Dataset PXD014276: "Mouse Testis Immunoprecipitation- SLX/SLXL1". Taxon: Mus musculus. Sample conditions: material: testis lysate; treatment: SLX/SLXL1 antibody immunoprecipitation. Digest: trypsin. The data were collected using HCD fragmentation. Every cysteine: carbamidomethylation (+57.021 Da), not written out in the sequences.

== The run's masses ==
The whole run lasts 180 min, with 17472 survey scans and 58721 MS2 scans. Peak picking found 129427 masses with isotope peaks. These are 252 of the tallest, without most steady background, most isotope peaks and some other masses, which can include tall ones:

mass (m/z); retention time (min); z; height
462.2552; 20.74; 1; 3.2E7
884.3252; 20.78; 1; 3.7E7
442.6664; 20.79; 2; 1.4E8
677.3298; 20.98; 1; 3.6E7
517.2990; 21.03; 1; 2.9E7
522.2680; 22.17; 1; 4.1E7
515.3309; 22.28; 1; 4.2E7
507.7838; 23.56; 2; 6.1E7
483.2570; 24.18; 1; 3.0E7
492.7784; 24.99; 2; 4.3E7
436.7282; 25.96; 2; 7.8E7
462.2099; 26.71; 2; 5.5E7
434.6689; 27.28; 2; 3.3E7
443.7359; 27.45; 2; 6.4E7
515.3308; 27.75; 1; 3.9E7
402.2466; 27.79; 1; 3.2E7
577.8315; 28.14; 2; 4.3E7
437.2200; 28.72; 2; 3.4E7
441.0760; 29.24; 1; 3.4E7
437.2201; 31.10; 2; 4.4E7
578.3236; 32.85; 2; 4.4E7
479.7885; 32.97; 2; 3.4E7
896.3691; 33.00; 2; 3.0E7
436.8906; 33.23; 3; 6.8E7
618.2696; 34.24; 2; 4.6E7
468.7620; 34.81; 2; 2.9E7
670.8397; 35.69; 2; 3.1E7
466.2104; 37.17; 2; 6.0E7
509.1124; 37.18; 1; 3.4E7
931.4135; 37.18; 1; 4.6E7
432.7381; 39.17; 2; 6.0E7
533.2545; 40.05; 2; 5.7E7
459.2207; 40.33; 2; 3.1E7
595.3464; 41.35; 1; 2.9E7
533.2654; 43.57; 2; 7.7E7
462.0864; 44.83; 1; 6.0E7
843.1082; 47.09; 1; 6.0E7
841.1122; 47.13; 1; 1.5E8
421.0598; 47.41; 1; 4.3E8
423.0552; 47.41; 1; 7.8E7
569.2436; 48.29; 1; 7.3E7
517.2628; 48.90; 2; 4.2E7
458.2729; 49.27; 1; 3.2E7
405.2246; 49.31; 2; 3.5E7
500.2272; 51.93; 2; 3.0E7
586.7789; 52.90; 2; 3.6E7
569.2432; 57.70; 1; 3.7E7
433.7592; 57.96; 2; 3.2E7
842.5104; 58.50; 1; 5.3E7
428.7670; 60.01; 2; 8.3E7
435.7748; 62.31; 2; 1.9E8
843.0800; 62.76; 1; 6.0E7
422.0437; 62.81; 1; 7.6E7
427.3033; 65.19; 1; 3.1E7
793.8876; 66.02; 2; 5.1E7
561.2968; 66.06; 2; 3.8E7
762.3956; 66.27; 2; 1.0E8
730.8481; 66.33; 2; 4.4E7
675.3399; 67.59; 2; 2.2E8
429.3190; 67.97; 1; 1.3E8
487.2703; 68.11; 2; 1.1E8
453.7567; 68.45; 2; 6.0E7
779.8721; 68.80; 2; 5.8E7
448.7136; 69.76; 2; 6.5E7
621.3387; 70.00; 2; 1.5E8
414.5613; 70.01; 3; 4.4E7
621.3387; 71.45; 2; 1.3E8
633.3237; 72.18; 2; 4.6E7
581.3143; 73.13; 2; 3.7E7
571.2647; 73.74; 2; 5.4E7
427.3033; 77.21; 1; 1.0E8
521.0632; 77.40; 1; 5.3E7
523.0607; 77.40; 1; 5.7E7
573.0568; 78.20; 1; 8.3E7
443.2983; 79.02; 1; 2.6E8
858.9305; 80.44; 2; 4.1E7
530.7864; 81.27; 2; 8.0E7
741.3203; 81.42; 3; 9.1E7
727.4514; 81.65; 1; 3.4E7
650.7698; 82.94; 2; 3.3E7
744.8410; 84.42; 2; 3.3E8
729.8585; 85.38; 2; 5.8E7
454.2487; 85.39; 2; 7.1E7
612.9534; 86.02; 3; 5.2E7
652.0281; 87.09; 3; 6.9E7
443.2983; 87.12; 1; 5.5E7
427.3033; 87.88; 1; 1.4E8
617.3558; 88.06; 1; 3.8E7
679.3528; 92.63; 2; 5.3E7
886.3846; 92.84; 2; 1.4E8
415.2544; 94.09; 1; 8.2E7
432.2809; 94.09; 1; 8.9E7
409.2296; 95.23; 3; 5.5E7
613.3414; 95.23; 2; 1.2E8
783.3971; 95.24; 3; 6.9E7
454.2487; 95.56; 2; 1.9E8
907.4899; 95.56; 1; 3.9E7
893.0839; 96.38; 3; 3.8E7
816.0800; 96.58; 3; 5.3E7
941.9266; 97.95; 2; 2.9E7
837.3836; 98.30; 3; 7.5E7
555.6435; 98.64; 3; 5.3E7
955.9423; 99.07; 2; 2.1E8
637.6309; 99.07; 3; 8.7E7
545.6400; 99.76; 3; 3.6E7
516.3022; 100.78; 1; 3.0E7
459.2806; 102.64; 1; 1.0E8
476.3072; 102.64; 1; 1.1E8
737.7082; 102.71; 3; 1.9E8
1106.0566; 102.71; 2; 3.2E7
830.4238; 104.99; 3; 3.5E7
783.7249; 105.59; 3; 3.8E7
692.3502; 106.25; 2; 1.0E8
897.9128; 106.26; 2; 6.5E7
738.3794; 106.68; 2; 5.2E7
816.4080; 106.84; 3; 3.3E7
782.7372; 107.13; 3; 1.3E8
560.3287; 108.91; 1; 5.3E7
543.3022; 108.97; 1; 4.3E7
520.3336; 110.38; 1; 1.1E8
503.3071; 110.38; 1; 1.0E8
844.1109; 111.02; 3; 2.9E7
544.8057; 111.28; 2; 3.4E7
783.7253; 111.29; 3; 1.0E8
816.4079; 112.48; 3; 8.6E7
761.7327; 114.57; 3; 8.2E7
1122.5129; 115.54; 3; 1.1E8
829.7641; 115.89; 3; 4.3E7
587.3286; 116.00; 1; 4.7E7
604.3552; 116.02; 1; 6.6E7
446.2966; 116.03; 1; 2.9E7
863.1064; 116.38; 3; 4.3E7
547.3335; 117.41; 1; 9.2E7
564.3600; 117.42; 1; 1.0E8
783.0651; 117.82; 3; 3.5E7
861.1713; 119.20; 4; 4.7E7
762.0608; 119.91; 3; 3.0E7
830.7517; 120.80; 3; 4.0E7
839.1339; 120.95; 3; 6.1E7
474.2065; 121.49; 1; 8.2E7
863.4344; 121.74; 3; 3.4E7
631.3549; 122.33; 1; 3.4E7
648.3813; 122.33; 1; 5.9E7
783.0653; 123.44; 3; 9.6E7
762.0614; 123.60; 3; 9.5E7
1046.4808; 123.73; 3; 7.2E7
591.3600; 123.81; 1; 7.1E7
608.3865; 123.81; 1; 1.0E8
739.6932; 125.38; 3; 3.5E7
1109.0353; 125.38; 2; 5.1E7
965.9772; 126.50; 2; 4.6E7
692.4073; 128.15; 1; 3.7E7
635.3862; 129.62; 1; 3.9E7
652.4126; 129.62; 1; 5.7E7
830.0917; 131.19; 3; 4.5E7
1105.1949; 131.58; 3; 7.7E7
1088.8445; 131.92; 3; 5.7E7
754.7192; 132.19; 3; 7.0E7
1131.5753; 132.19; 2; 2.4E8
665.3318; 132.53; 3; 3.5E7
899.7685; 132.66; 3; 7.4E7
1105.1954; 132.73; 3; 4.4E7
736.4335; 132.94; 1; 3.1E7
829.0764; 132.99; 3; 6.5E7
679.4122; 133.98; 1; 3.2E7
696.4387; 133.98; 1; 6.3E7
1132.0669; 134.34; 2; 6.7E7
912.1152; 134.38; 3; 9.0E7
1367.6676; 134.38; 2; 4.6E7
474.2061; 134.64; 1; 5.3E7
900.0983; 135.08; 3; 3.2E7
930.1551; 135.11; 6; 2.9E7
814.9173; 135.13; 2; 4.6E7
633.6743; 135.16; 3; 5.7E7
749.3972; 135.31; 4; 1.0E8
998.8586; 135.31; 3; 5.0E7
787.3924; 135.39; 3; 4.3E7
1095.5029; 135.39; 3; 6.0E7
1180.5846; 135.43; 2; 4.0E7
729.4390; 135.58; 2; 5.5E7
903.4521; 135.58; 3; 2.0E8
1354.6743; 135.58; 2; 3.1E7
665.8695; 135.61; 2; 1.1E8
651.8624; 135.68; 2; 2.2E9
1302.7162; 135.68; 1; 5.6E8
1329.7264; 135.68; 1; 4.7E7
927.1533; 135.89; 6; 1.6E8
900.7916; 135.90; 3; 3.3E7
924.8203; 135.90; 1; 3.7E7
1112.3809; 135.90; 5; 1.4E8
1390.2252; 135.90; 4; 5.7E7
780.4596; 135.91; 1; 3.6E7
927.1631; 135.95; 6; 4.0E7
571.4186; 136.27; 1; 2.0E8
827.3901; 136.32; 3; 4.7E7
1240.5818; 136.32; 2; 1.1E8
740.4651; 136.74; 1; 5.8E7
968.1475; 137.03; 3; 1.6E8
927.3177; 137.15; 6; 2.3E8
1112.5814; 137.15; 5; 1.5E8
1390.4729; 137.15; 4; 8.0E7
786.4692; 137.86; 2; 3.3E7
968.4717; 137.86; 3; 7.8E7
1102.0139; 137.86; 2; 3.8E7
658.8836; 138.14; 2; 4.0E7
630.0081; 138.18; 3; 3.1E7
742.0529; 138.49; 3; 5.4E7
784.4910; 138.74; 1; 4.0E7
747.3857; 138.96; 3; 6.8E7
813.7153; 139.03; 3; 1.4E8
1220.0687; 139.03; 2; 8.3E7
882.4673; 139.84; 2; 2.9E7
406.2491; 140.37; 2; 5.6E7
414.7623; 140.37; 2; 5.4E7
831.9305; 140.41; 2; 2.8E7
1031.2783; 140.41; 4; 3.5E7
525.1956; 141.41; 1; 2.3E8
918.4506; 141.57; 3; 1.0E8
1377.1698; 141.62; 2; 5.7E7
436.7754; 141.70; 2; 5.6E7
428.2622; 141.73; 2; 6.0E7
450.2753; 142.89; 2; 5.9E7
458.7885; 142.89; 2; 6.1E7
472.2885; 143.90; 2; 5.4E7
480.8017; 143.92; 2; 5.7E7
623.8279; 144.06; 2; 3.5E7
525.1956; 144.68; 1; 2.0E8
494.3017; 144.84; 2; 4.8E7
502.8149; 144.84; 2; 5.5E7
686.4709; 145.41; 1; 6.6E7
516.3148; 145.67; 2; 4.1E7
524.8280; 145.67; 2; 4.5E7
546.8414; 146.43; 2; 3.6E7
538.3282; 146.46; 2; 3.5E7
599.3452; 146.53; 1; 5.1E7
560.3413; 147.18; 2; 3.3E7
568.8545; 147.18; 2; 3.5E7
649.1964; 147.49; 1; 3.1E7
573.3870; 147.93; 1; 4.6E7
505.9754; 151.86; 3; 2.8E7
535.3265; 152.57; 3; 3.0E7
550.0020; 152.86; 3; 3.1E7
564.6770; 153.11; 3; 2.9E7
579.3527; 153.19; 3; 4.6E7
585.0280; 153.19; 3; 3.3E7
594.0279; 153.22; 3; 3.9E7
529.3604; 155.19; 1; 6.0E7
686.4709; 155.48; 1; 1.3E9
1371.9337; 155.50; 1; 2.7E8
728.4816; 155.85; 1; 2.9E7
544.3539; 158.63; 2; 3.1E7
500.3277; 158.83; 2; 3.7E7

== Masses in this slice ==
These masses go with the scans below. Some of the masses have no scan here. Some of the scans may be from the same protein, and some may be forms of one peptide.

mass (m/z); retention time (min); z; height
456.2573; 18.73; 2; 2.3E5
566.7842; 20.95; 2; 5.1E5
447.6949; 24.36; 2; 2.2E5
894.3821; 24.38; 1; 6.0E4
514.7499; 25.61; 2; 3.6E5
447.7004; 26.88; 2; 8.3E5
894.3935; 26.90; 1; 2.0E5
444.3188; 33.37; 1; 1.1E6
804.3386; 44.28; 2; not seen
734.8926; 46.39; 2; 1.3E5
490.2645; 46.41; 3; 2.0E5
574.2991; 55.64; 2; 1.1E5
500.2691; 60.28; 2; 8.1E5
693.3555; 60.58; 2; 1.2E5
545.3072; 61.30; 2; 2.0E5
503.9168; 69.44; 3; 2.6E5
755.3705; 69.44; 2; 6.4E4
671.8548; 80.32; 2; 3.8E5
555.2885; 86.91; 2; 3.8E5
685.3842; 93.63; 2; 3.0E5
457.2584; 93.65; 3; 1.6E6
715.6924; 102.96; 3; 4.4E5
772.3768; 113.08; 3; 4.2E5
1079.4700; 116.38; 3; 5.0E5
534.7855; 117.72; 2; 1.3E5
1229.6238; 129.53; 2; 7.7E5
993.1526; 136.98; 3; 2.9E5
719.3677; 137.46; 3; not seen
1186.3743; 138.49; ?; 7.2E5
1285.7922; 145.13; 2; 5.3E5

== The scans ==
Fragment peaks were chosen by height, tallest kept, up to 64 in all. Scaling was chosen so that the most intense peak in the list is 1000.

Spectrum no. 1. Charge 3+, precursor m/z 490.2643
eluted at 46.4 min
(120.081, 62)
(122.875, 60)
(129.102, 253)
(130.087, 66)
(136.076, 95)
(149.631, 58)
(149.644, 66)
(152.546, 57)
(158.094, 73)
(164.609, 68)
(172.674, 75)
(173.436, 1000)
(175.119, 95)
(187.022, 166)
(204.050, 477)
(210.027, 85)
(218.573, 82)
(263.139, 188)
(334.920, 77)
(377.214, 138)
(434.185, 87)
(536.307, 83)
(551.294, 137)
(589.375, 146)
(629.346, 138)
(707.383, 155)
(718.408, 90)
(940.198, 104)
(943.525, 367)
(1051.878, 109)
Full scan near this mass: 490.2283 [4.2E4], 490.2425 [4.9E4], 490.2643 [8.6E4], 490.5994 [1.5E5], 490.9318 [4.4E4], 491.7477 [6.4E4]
Matched peaks:
- y1 +R, 175.119
- y3 +TT, 377.214
- y5 +VL, 589.375
- y6 +E, 718.408
- y8 +PQ, 943.525
- y9²⁺ +K, 536.307
- y11²⁺ +GE, 629.346
- y1-NH3, 158.094
Candidates:
1. GGPGEKPQEVLTTR	almost certain

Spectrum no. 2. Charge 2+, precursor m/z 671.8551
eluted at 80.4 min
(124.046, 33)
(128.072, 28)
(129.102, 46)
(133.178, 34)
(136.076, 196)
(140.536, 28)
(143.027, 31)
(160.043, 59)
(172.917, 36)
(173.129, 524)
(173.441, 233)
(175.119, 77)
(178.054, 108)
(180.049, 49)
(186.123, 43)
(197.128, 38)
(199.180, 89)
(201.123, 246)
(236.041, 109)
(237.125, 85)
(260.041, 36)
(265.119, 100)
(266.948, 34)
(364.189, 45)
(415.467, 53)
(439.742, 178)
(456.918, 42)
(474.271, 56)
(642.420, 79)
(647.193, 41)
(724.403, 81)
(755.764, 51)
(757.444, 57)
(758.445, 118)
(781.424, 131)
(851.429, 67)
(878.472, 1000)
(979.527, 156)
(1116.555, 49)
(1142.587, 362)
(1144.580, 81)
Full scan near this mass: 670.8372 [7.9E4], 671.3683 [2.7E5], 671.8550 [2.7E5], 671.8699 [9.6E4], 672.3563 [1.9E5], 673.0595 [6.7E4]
Matched peaks:
- y1 +R, 175.119
- y8, 979.527
- y9 +Y, 1142.587
- b2 +SI, 201.123
- b3 +Y, 364.189
- a2, 173.129
- imm(Y), 136.076
Candidates:
1. SIYEFLSAEKR	highly likely

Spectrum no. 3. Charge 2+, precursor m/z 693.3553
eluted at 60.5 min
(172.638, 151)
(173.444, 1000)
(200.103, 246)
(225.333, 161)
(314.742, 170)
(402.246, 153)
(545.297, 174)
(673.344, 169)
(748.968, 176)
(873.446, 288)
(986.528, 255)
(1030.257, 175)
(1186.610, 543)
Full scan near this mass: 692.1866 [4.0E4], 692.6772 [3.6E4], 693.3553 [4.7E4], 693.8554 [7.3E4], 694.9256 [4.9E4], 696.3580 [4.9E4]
Matched peaks:
- y4, 545.297
- y7 +EAQ, 873.446
- y8 +L, 986.528
- y10 +AE, 1186.610
- b2 +AQ, 200.103
Candidates:
1. AQAELEAQELQR	highly likely

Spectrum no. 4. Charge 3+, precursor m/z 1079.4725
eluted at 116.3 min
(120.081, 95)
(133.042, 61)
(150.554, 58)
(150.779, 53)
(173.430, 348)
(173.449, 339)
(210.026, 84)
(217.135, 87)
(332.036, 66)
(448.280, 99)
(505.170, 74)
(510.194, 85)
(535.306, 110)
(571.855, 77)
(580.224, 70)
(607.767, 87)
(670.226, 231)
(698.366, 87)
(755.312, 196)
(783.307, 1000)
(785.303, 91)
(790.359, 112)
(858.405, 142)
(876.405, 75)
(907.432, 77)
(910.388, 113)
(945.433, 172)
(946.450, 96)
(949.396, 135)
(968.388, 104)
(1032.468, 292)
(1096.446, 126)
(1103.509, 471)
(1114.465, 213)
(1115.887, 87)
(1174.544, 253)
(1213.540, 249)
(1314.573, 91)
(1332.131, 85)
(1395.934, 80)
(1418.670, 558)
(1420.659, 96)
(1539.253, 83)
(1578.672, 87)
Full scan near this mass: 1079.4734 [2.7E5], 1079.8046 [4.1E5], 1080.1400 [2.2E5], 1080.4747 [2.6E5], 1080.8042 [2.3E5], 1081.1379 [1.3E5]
Matched peaks:
- y4, 448.280
- y5 +S, 535.306
- y6 +Y, 698.366
- y7 +C, 858.405
- y8 +S, 945.433
- y9 +S, 1032.468
- y10 +A, 1103.509
- y11 +A, 1174.544
- y13 +PF, 1418.670
- y14 +C, 1578.672
- b4, 510.194
- b5 +C, 670.226
- b6 +L, 783.307
- b9 +PSF, 1114.465
- b10 +V, 1213.540
- b11 +T, 1314.573
- b8-H2O, 949.396
- b9-H2O, 1096.446
- a6, 755.312
- int(TENC), 505.170
- imm(F), 120.081
- imm(C(cam)), 133.042
Candidates:
1. HDQECLPSFVTTENCPFAASSCYSSTLK	almost certain

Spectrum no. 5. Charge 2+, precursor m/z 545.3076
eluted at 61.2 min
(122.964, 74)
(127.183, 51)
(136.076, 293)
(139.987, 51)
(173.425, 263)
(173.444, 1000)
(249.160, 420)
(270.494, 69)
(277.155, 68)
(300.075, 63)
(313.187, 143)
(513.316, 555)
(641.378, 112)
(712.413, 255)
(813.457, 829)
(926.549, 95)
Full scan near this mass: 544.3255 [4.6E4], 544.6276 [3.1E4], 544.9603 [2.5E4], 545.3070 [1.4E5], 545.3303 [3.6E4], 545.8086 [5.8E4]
Matched peaks:
- y5, 513.316
- y6 +Q, 641.378
- y7 +A, 712.413
- y8 +T, 813.457
- y9 +I, 926.549
- b2 +YI, 277.155
- a2, 249.160
- imm(Y), 136.076
Candidates:
1. YITAQPLAGR	almost certain

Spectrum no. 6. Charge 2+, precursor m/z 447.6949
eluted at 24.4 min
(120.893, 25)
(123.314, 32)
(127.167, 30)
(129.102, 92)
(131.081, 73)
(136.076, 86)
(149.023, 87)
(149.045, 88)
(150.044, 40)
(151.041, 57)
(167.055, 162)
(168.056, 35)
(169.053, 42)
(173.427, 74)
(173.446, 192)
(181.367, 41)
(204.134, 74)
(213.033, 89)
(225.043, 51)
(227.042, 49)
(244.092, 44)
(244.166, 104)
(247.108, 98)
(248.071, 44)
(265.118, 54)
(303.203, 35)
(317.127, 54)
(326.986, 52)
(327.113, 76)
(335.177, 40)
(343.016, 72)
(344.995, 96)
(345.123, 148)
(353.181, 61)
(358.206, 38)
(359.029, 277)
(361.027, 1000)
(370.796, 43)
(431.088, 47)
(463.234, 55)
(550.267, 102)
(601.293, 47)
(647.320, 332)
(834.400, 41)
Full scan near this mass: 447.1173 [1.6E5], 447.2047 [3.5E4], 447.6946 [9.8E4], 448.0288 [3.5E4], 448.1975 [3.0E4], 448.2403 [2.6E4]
Matched peaks:
- y2 +GK, 204.134
- y3 +V, 303.203
- y4 +C, 463.234
- y5 +S, 550.267
- y6 +P, 647.320
- b2 +SC, 248.071
- b3 +P, 345.123
- y1-H2O, 129.102
- b3-H2O, 327.113
- a3, 317.127
Candidates:
1. SCPSCVGK	almost certain

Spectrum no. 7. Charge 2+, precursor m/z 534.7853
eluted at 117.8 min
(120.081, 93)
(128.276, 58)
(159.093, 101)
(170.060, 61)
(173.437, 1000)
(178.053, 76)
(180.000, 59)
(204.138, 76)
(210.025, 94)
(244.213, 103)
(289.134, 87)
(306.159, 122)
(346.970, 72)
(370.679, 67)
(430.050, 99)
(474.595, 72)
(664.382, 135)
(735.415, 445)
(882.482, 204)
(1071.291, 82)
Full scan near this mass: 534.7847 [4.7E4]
Matched peaks:
- y6, 664.382
- y7 +A, 735.415
- y8 +F, 882.482
- a2, 306.159
- imm(F), 120.081
- imm(W), 159.093
Candidates:
1. WFAGAFTLR	highly likely

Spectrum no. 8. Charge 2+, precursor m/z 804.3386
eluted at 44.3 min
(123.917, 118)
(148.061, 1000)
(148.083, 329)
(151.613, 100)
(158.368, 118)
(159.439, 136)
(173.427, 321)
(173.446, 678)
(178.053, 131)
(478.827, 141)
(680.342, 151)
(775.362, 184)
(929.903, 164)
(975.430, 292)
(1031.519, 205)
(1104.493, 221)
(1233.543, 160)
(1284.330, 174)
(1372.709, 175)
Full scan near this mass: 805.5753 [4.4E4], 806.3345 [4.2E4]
Matched peaks:
- y6, 775.362
- y8 +AE, 975.430
- y9 +E, 1104.493
- y10 +E, 1233.543
Candidates:
1. SSEAEEAEVEEDQR	highly likely

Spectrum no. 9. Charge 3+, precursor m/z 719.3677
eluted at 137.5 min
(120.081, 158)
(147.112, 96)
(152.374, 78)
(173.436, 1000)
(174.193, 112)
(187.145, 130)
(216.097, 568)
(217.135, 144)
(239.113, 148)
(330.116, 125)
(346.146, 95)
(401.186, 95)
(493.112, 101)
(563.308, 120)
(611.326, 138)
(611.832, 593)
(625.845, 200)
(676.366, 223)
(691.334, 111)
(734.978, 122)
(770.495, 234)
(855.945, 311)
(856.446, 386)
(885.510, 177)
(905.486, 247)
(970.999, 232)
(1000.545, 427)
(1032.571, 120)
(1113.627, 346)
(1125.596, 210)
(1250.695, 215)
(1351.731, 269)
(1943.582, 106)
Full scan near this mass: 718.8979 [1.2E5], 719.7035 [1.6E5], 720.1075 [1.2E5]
Matched peaks:
- y6, 770.495
- y7 +D, 885.510
- y8 +D, 1000.545
- y9 +L, 1113.627
- y10 +H, 1250.695
- y10²⁺, 625.845
- y11 +T, 1351.731
- y11²⁺, 676.366
- y14²⁺ +DMI, 855.945
- y15²⁺ +V, 905.486
- y16²⁺ +M, 970.999
- b2 +TN, 216.097
- b3-NH3, 330.116
- int(TH), 239.113
- int(MVD), 346.146
- y14²⁺ iso1, 856.446
Candidates:
1. TNMVDMITHLDDLQLIQR	almost certain

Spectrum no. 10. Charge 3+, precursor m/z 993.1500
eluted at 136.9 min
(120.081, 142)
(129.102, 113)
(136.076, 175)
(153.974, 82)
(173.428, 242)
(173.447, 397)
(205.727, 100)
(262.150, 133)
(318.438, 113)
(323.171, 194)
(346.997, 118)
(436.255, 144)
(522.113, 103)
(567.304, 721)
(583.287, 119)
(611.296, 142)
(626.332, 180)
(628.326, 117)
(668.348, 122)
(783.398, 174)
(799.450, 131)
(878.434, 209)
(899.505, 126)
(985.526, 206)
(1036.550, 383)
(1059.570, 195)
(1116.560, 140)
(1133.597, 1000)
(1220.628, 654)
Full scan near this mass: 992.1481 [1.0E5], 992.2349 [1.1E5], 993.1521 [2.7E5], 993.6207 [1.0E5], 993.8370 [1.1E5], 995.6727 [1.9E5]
Matched peaks:
- y2 +SR, 262.150
- y5 +ASY, 583.287
- y7 +SI, 783.398
- y10 +PGV, 1036.550
- y11 +P, 1133.597
- y11²⁺, 567.304
- y12 +S, 1220.628
- y20²⁺, 1059.570
- y11-NH3, 1116.560
- int(PPQ), 323.171
- int(PPQI), 436.255
- imm(F), 120.081
- imm(Y), 136.076
Candidates:
1. GCSSAFSYPPQISYLVSPPGVSIASYSR	highly likely

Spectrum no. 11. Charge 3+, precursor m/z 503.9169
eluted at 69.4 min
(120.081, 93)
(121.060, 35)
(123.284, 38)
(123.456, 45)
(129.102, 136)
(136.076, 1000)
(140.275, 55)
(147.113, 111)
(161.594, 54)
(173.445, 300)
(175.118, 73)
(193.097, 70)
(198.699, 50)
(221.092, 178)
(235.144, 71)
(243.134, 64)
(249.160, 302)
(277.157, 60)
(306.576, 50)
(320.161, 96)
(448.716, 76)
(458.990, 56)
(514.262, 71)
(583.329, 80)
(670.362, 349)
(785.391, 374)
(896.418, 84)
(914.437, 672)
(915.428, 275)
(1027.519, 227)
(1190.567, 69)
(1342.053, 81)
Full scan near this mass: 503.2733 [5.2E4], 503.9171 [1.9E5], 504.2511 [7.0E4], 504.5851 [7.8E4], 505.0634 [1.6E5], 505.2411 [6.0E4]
Matched peaks:
- y1 +R, 175.118
- y5, 583.329
- y6 +S, 670.362
- y7 +D, 785.391
- y8 +E, 914.437
- y9 +L, 1027.519
- y9²⁺, 514.262
- y10 +Y, 1190.567
- b2 +YG, 221.092
- b3 +V, 320.161
- y8-H2O, 896.418
- y8-H2O²⁺, 448.716
- a2, 193.097
- int(LE), 243.134
- imm(Y), 136.076
Candidates:
1. YGVYLEDSGHTLR	almost certain

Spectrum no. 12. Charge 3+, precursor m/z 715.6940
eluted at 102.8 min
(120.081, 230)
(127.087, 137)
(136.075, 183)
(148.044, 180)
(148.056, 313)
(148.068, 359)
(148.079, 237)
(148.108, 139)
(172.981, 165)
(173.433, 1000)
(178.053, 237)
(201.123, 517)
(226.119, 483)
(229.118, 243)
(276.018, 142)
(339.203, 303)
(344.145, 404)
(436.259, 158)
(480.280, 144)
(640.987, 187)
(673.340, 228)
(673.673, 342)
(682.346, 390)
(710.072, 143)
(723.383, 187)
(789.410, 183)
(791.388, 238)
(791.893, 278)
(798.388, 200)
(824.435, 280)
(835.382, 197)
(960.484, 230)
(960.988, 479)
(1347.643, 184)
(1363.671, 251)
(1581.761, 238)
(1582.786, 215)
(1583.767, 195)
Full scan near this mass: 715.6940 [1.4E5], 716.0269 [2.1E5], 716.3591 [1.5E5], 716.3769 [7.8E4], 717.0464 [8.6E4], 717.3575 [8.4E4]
Matched peaks:
- y4, 480.280
- y6 +GW, 723.383
- y7 +T, 824.435
- y11, 1347.643
- y13 +PH, 1581.761
- y13²⁺, 791.388
- y16²⁺ +PQI, 960.484
- b3 +AGP, 226.119
- int(PQI), 339.203
- int(PPQI), 436.259
- imm(Y), 136.075
- y13²⁺ iso1, 791.893
- y16²⁺ iso1, 960.988
Candidates:
1. AGPPQIPHTCYVTGWGYIK	highly likely

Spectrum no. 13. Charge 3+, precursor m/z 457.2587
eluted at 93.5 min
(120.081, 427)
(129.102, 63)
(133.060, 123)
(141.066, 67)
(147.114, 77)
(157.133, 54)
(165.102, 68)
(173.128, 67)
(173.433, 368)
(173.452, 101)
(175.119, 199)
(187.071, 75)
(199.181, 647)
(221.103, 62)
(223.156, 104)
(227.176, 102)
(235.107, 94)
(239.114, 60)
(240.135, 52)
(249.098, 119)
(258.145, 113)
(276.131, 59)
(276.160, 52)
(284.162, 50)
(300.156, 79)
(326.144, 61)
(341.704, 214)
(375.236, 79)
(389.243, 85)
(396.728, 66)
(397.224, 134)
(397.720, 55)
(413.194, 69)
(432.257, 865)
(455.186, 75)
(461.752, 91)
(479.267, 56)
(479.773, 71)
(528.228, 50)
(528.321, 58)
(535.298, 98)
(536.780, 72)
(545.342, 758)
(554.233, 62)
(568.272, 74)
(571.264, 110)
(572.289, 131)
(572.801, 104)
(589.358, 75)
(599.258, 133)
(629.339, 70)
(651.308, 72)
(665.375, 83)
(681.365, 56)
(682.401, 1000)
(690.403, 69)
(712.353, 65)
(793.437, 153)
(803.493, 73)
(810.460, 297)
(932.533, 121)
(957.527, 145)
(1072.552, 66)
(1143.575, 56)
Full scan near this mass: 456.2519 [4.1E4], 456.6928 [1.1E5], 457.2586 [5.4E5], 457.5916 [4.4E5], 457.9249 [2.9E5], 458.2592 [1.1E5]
Matched peaks:
- y1 +R, 175.119
- y3 +SI, 375.236
- y4 +G, 432.257
- y5 +I, 545.342
- y6 +H, 682.401
- y6²⁺, 341.704
- y7 +Q, 810.460
- y8 +F, 957.527
- y8²⁺, 479.267
- y9 +D, 1072.552
- y9²⁺, 536.780
- b2 +LL, 227.176
- y6-NH3, 665.375
- y7-NH3, 793.437
- y7-H2O²⁺, 396.728
- y7-NH3²⁺, 397.224
- a2, 199.181
- int(AD), 187.071
- int(IGS-H2O), 240.135
- int(IGS), 258.145
- int(LAD), 300.156
- int(FQH), 413.194
- imm(F), 120.081
Candidates:
1. LLADFQHIGSIR	almost certain
Probably co-isolated: LSTHELTSLLEK (3+), giving y1 147.114, y3 389.243, b5 568.272, y5 589.358, y6 690.403, y7 803.493, y8 932.533

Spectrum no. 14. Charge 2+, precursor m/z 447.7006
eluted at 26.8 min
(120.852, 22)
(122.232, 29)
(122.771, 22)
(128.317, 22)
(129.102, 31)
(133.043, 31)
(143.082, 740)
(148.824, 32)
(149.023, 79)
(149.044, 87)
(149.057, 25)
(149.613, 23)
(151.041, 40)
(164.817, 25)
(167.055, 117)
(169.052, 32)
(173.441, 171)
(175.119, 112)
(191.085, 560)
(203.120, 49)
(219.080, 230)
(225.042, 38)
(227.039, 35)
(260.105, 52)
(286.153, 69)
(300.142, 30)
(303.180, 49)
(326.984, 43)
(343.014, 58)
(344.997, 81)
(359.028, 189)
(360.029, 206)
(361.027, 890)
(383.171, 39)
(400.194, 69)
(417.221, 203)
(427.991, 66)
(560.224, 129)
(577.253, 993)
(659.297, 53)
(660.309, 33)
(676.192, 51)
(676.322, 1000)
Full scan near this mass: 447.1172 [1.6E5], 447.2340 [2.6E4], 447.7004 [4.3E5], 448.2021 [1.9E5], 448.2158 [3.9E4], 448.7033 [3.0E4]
Matched peaks:
- y1 +R, 175.119
- y2 +Q, 303.180
- y3 +N, 417.221
- y4 +C, 577.253
- y5 +V, 676.322
- b2 +SM, 219.080
- y2-NH3, 286.153
- y3-NH3, 400.194
- y4-NH3, 560.224
- y5-NH3, 659.297
- b3-H2O, 300.142
- a2, 191.085
- int(VC), 260.105
- imm(C(cam)), 133.043
Candidates:
1. SMVCNQR	almost certain

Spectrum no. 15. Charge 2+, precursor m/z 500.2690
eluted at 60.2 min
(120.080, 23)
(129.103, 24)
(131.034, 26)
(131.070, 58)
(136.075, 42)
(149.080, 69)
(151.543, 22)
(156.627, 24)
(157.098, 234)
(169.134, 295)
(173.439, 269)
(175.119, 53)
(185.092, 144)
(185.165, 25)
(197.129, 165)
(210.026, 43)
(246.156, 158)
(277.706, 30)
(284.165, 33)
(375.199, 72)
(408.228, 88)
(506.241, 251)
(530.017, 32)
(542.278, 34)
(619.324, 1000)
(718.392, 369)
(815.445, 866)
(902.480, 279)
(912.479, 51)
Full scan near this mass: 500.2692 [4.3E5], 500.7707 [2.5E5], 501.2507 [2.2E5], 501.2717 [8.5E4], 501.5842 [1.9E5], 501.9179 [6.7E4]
Matched peaks:
- y1 +R, 175.119
- y2 +A, 246.156
- y3 +E, 375.199
- y4 +M, 506.241
- y5 +L, 619.324
- y6 +V, 718.392
- y7 +P, 815.445
- y7²⁺, 408.228
- y8 +S, 902.480
- b2 +PS, 185.092
- a2, 157.098
- int(PV-CO), 169.134
- int(PV), 197.129
Candidates:
1. PSPVLMEAR	almost certain

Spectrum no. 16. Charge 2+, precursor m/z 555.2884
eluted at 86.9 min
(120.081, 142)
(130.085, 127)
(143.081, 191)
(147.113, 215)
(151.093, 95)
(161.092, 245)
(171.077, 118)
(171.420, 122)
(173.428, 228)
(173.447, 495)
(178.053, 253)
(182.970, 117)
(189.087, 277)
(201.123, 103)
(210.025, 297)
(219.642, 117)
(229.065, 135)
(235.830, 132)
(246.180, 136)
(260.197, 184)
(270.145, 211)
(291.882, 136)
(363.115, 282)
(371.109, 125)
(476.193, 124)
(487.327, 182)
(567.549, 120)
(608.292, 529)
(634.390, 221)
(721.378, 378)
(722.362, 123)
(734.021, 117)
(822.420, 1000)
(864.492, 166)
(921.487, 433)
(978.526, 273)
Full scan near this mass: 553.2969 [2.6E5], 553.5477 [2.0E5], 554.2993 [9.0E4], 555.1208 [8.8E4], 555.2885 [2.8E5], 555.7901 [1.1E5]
Matched peaks:
- y1 +K, 147.113
- y2 +I, 260.197
- y4 +NI, 487.327
- y5 +F, 634.390
- y7 +TE, 864.492
- y8 +N, 978.526
- y1-NH3, 130.085
- b2-NH3, 229.065
- imm(F), 120.081
Candidates:
1. MNTEFNIIK	almost certain

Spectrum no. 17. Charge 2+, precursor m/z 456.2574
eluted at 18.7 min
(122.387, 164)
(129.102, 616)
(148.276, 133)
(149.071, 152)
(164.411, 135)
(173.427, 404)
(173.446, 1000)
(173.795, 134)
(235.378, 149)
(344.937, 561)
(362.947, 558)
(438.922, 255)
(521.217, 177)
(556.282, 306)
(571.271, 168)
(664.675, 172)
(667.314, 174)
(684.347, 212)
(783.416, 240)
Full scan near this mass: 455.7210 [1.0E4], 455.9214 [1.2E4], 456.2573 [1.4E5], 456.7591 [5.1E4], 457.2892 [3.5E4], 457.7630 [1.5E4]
Matched peaks:
- y5, 556.282
- y6 +Q, 684.347
- y7 +V, 783.416
- y1-H2O, 129.102
- y6-NH3, 667.314
Candidates:
1. KVQHSNAK	highly likely

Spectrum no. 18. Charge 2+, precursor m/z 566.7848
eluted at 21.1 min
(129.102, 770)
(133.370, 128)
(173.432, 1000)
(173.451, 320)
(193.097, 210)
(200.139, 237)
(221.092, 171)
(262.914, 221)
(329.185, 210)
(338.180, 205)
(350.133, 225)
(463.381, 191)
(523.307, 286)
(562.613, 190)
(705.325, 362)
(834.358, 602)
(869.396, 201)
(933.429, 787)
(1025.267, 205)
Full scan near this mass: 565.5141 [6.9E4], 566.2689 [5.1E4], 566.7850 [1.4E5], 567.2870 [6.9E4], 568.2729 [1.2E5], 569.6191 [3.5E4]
Matched peaks:
- y6, 705.325
- y7 +E, 834.358
- y8 +V, 933.429
- b2 +AK, 200.139
- b8-H2O, 869.396
Candidates:
1. AKVEQDSEAR	highly likely

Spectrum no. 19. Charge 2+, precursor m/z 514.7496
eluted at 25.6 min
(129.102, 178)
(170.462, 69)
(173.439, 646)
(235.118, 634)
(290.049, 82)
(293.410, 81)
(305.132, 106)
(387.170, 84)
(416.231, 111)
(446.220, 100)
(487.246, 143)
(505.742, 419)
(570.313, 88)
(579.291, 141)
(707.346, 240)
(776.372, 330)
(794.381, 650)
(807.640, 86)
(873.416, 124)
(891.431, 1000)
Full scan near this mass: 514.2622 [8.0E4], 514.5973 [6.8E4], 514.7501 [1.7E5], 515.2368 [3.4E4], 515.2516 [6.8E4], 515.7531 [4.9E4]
Matched peaks:
- y4, 416.231
- y5 +Y, 579.291
- y6 +Q, 707.346
- y7 +S, 794.381
- y8 +P, 891.431
- y8²⁺, 446.220
- b2 +HP, 235.118
- y7-H2O, 776.372
- y8-H2O, 873.416
- parent-H2O²⁺, 505.742
Candidates:
1. HPSQYSGPR	almost certain

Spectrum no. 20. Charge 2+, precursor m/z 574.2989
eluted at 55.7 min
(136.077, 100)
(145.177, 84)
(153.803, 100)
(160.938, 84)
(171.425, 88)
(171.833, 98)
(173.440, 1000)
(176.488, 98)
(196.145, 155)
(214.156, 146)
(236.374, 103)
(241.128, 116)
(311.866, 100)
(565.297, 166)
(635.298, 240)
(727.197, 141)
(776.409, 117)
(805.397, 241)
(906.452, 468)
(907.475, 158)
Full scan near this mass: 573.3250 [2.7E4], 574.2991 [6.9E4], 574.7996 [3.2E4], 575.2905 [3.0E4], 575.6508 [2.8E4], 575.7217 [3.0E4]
Matched peaks:
- y5, 635.298
- y7 +GL, 805.397
- y8 +T, 906.452
- a2, 214.156
- parent-H2O²⁺, 565.297
Candidates:
1. QLTGLNCSVR	highly likely

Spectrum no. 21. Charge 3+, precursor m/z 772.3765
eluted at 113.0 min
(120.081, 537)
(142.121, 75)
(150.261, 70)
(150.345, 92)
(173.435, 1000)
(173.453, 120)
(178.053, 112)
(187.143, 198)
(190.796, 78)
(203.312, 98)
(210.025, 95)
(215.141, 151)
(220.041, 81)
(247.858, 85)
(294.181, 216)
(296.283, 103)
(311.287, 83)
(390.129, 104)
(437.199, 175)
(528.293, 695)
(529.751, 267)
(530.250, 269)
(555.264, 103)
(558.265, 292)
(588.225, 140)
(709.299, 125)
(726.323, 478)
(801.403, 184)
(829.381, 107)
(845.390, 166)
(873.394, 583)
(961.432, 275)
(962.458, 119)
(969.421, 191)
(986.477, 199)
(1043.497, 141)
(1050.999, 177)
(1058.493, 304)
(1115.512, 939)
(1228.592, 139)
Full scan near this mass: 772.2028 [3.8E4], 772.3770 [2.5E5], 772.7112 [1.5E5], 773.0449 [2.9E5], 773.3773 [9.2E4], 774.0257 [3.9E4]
Matched peaks:
- y2 +FK, 294.181
- y4 +PH, 528.293
- y6 +CL, 801.403
- y7 +C, 961.432
- y8 +P, 1058.493
- y8²⁺, 529.751
- y9 +G, 1115.512
- y9²⁺, 558.265
- y10 +I, 1228.592
- y18²⁺, 1050.999
- b2 +IT, 215.141
- a2, 187.143
- imm(F), 120.081
- y8²⁺ iso1, 530.250
Candidates:
1. ITPPVTCGNFIGPCCLPHFK	highly likely

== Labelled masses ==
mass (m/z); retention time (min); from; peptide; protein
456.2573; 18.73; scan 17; KVQHSNAK; Ap2a1 (or a close relative)
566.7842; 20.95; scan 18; AKVEQDSEAR; Lactb
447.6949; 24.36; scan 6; SCPSCVGK; Lypd4
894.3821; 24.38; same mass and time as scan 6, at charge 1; SCPSCVGK; Lypd4
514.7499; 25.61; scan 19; HPSQYSGPR; Acr
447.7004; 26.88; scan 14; SMVCNQR; Lypd4
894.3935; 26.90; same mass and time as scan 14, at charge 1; SMVCNQR; Lypd4
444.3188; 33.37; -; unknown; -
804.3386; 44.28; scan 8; SSEAEEAEVEEDQR; Supt5h
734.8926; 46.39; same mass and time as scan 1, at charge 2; GGPGEKPQEVLTTR; Nup50l
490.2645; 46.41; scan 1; GGPGEKPQEVLTTR; Nup50l
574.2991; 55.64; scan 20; QLTGLNCSVR; Nup50l
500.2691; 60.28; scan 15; PSPVLMEAR; Acr
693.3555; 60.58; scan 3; AQAELEAQELQR; Plec
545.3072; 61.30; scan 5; YITAQPLAGR; Tubgcp2
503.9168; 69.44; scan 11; YGVYLEDSGHTLR; Prdx4
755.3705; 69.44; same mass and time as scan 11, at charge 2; YGVYLEDSGHTLR; Prdx4
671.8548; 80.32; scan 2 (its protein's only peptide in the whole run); SIYEFLSAEKR; Sacs (rests on one peptide)
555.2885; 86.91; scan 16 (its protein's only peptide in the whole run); MNTEFNIIK; Predicted gene 3002 (A0AA74KSW7) (rests on one peptide)
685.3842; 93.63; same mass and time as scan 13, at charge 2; LLADFQHIGSIR; Lypd4
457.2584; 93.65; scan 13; LLADFQHIGSIR; Lypd4
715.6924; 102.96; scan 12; AGPPQIPHTCYVTGWGYIK; Acr
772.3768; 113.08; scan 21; ITPPVTCGNFIGPCCLPHFK; Acr
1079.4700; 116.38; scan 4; HDQECLPSFVTTENCPFAASSCYSSTLK; Lypd4
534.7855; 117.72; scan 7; WFAGAFTLR; Tubgcp2
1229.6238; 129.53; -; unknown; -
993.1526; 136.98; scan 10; GCSSAFSYPPQISYLVSPPGVSIASYSR; Lypd4
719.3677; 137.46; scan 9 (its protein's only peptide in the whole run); TNMVDMITHLDDLQLIQR; Bspry (rests on one peptide)
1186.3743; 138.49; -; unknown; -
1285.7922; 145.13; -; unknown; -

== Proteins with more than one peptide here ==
- Scans 1 and 20: 2 peptides of Nuclear pore complex protein Nup50 (Nup50l, Q3V2K7). These scans cover residues 73-86 and 147-156 of its 440 residues.
- Scans 4, 6, 10, 13 and 14: 5 peptides of Ly6/PLAUR domain-containing protein 4 (Lypd4, Q8BVP6). These scans cover residues 52-58, 81-108, 141-176 and 198-209 of its 246 residues.
- Scans 5 and 7: 2 peptides of Gamma-tubulin complex component 2 (Tubgcp2, Q921G8). These scans cover residues 232-241 and 675-683 of its 905 residues.
- Scans 12, 15, 19 and 21: 4 peptides of Acrosin (Acr, P23578). These scans cover residues 149-187, 193-201 and 405-413 of its 436 residues.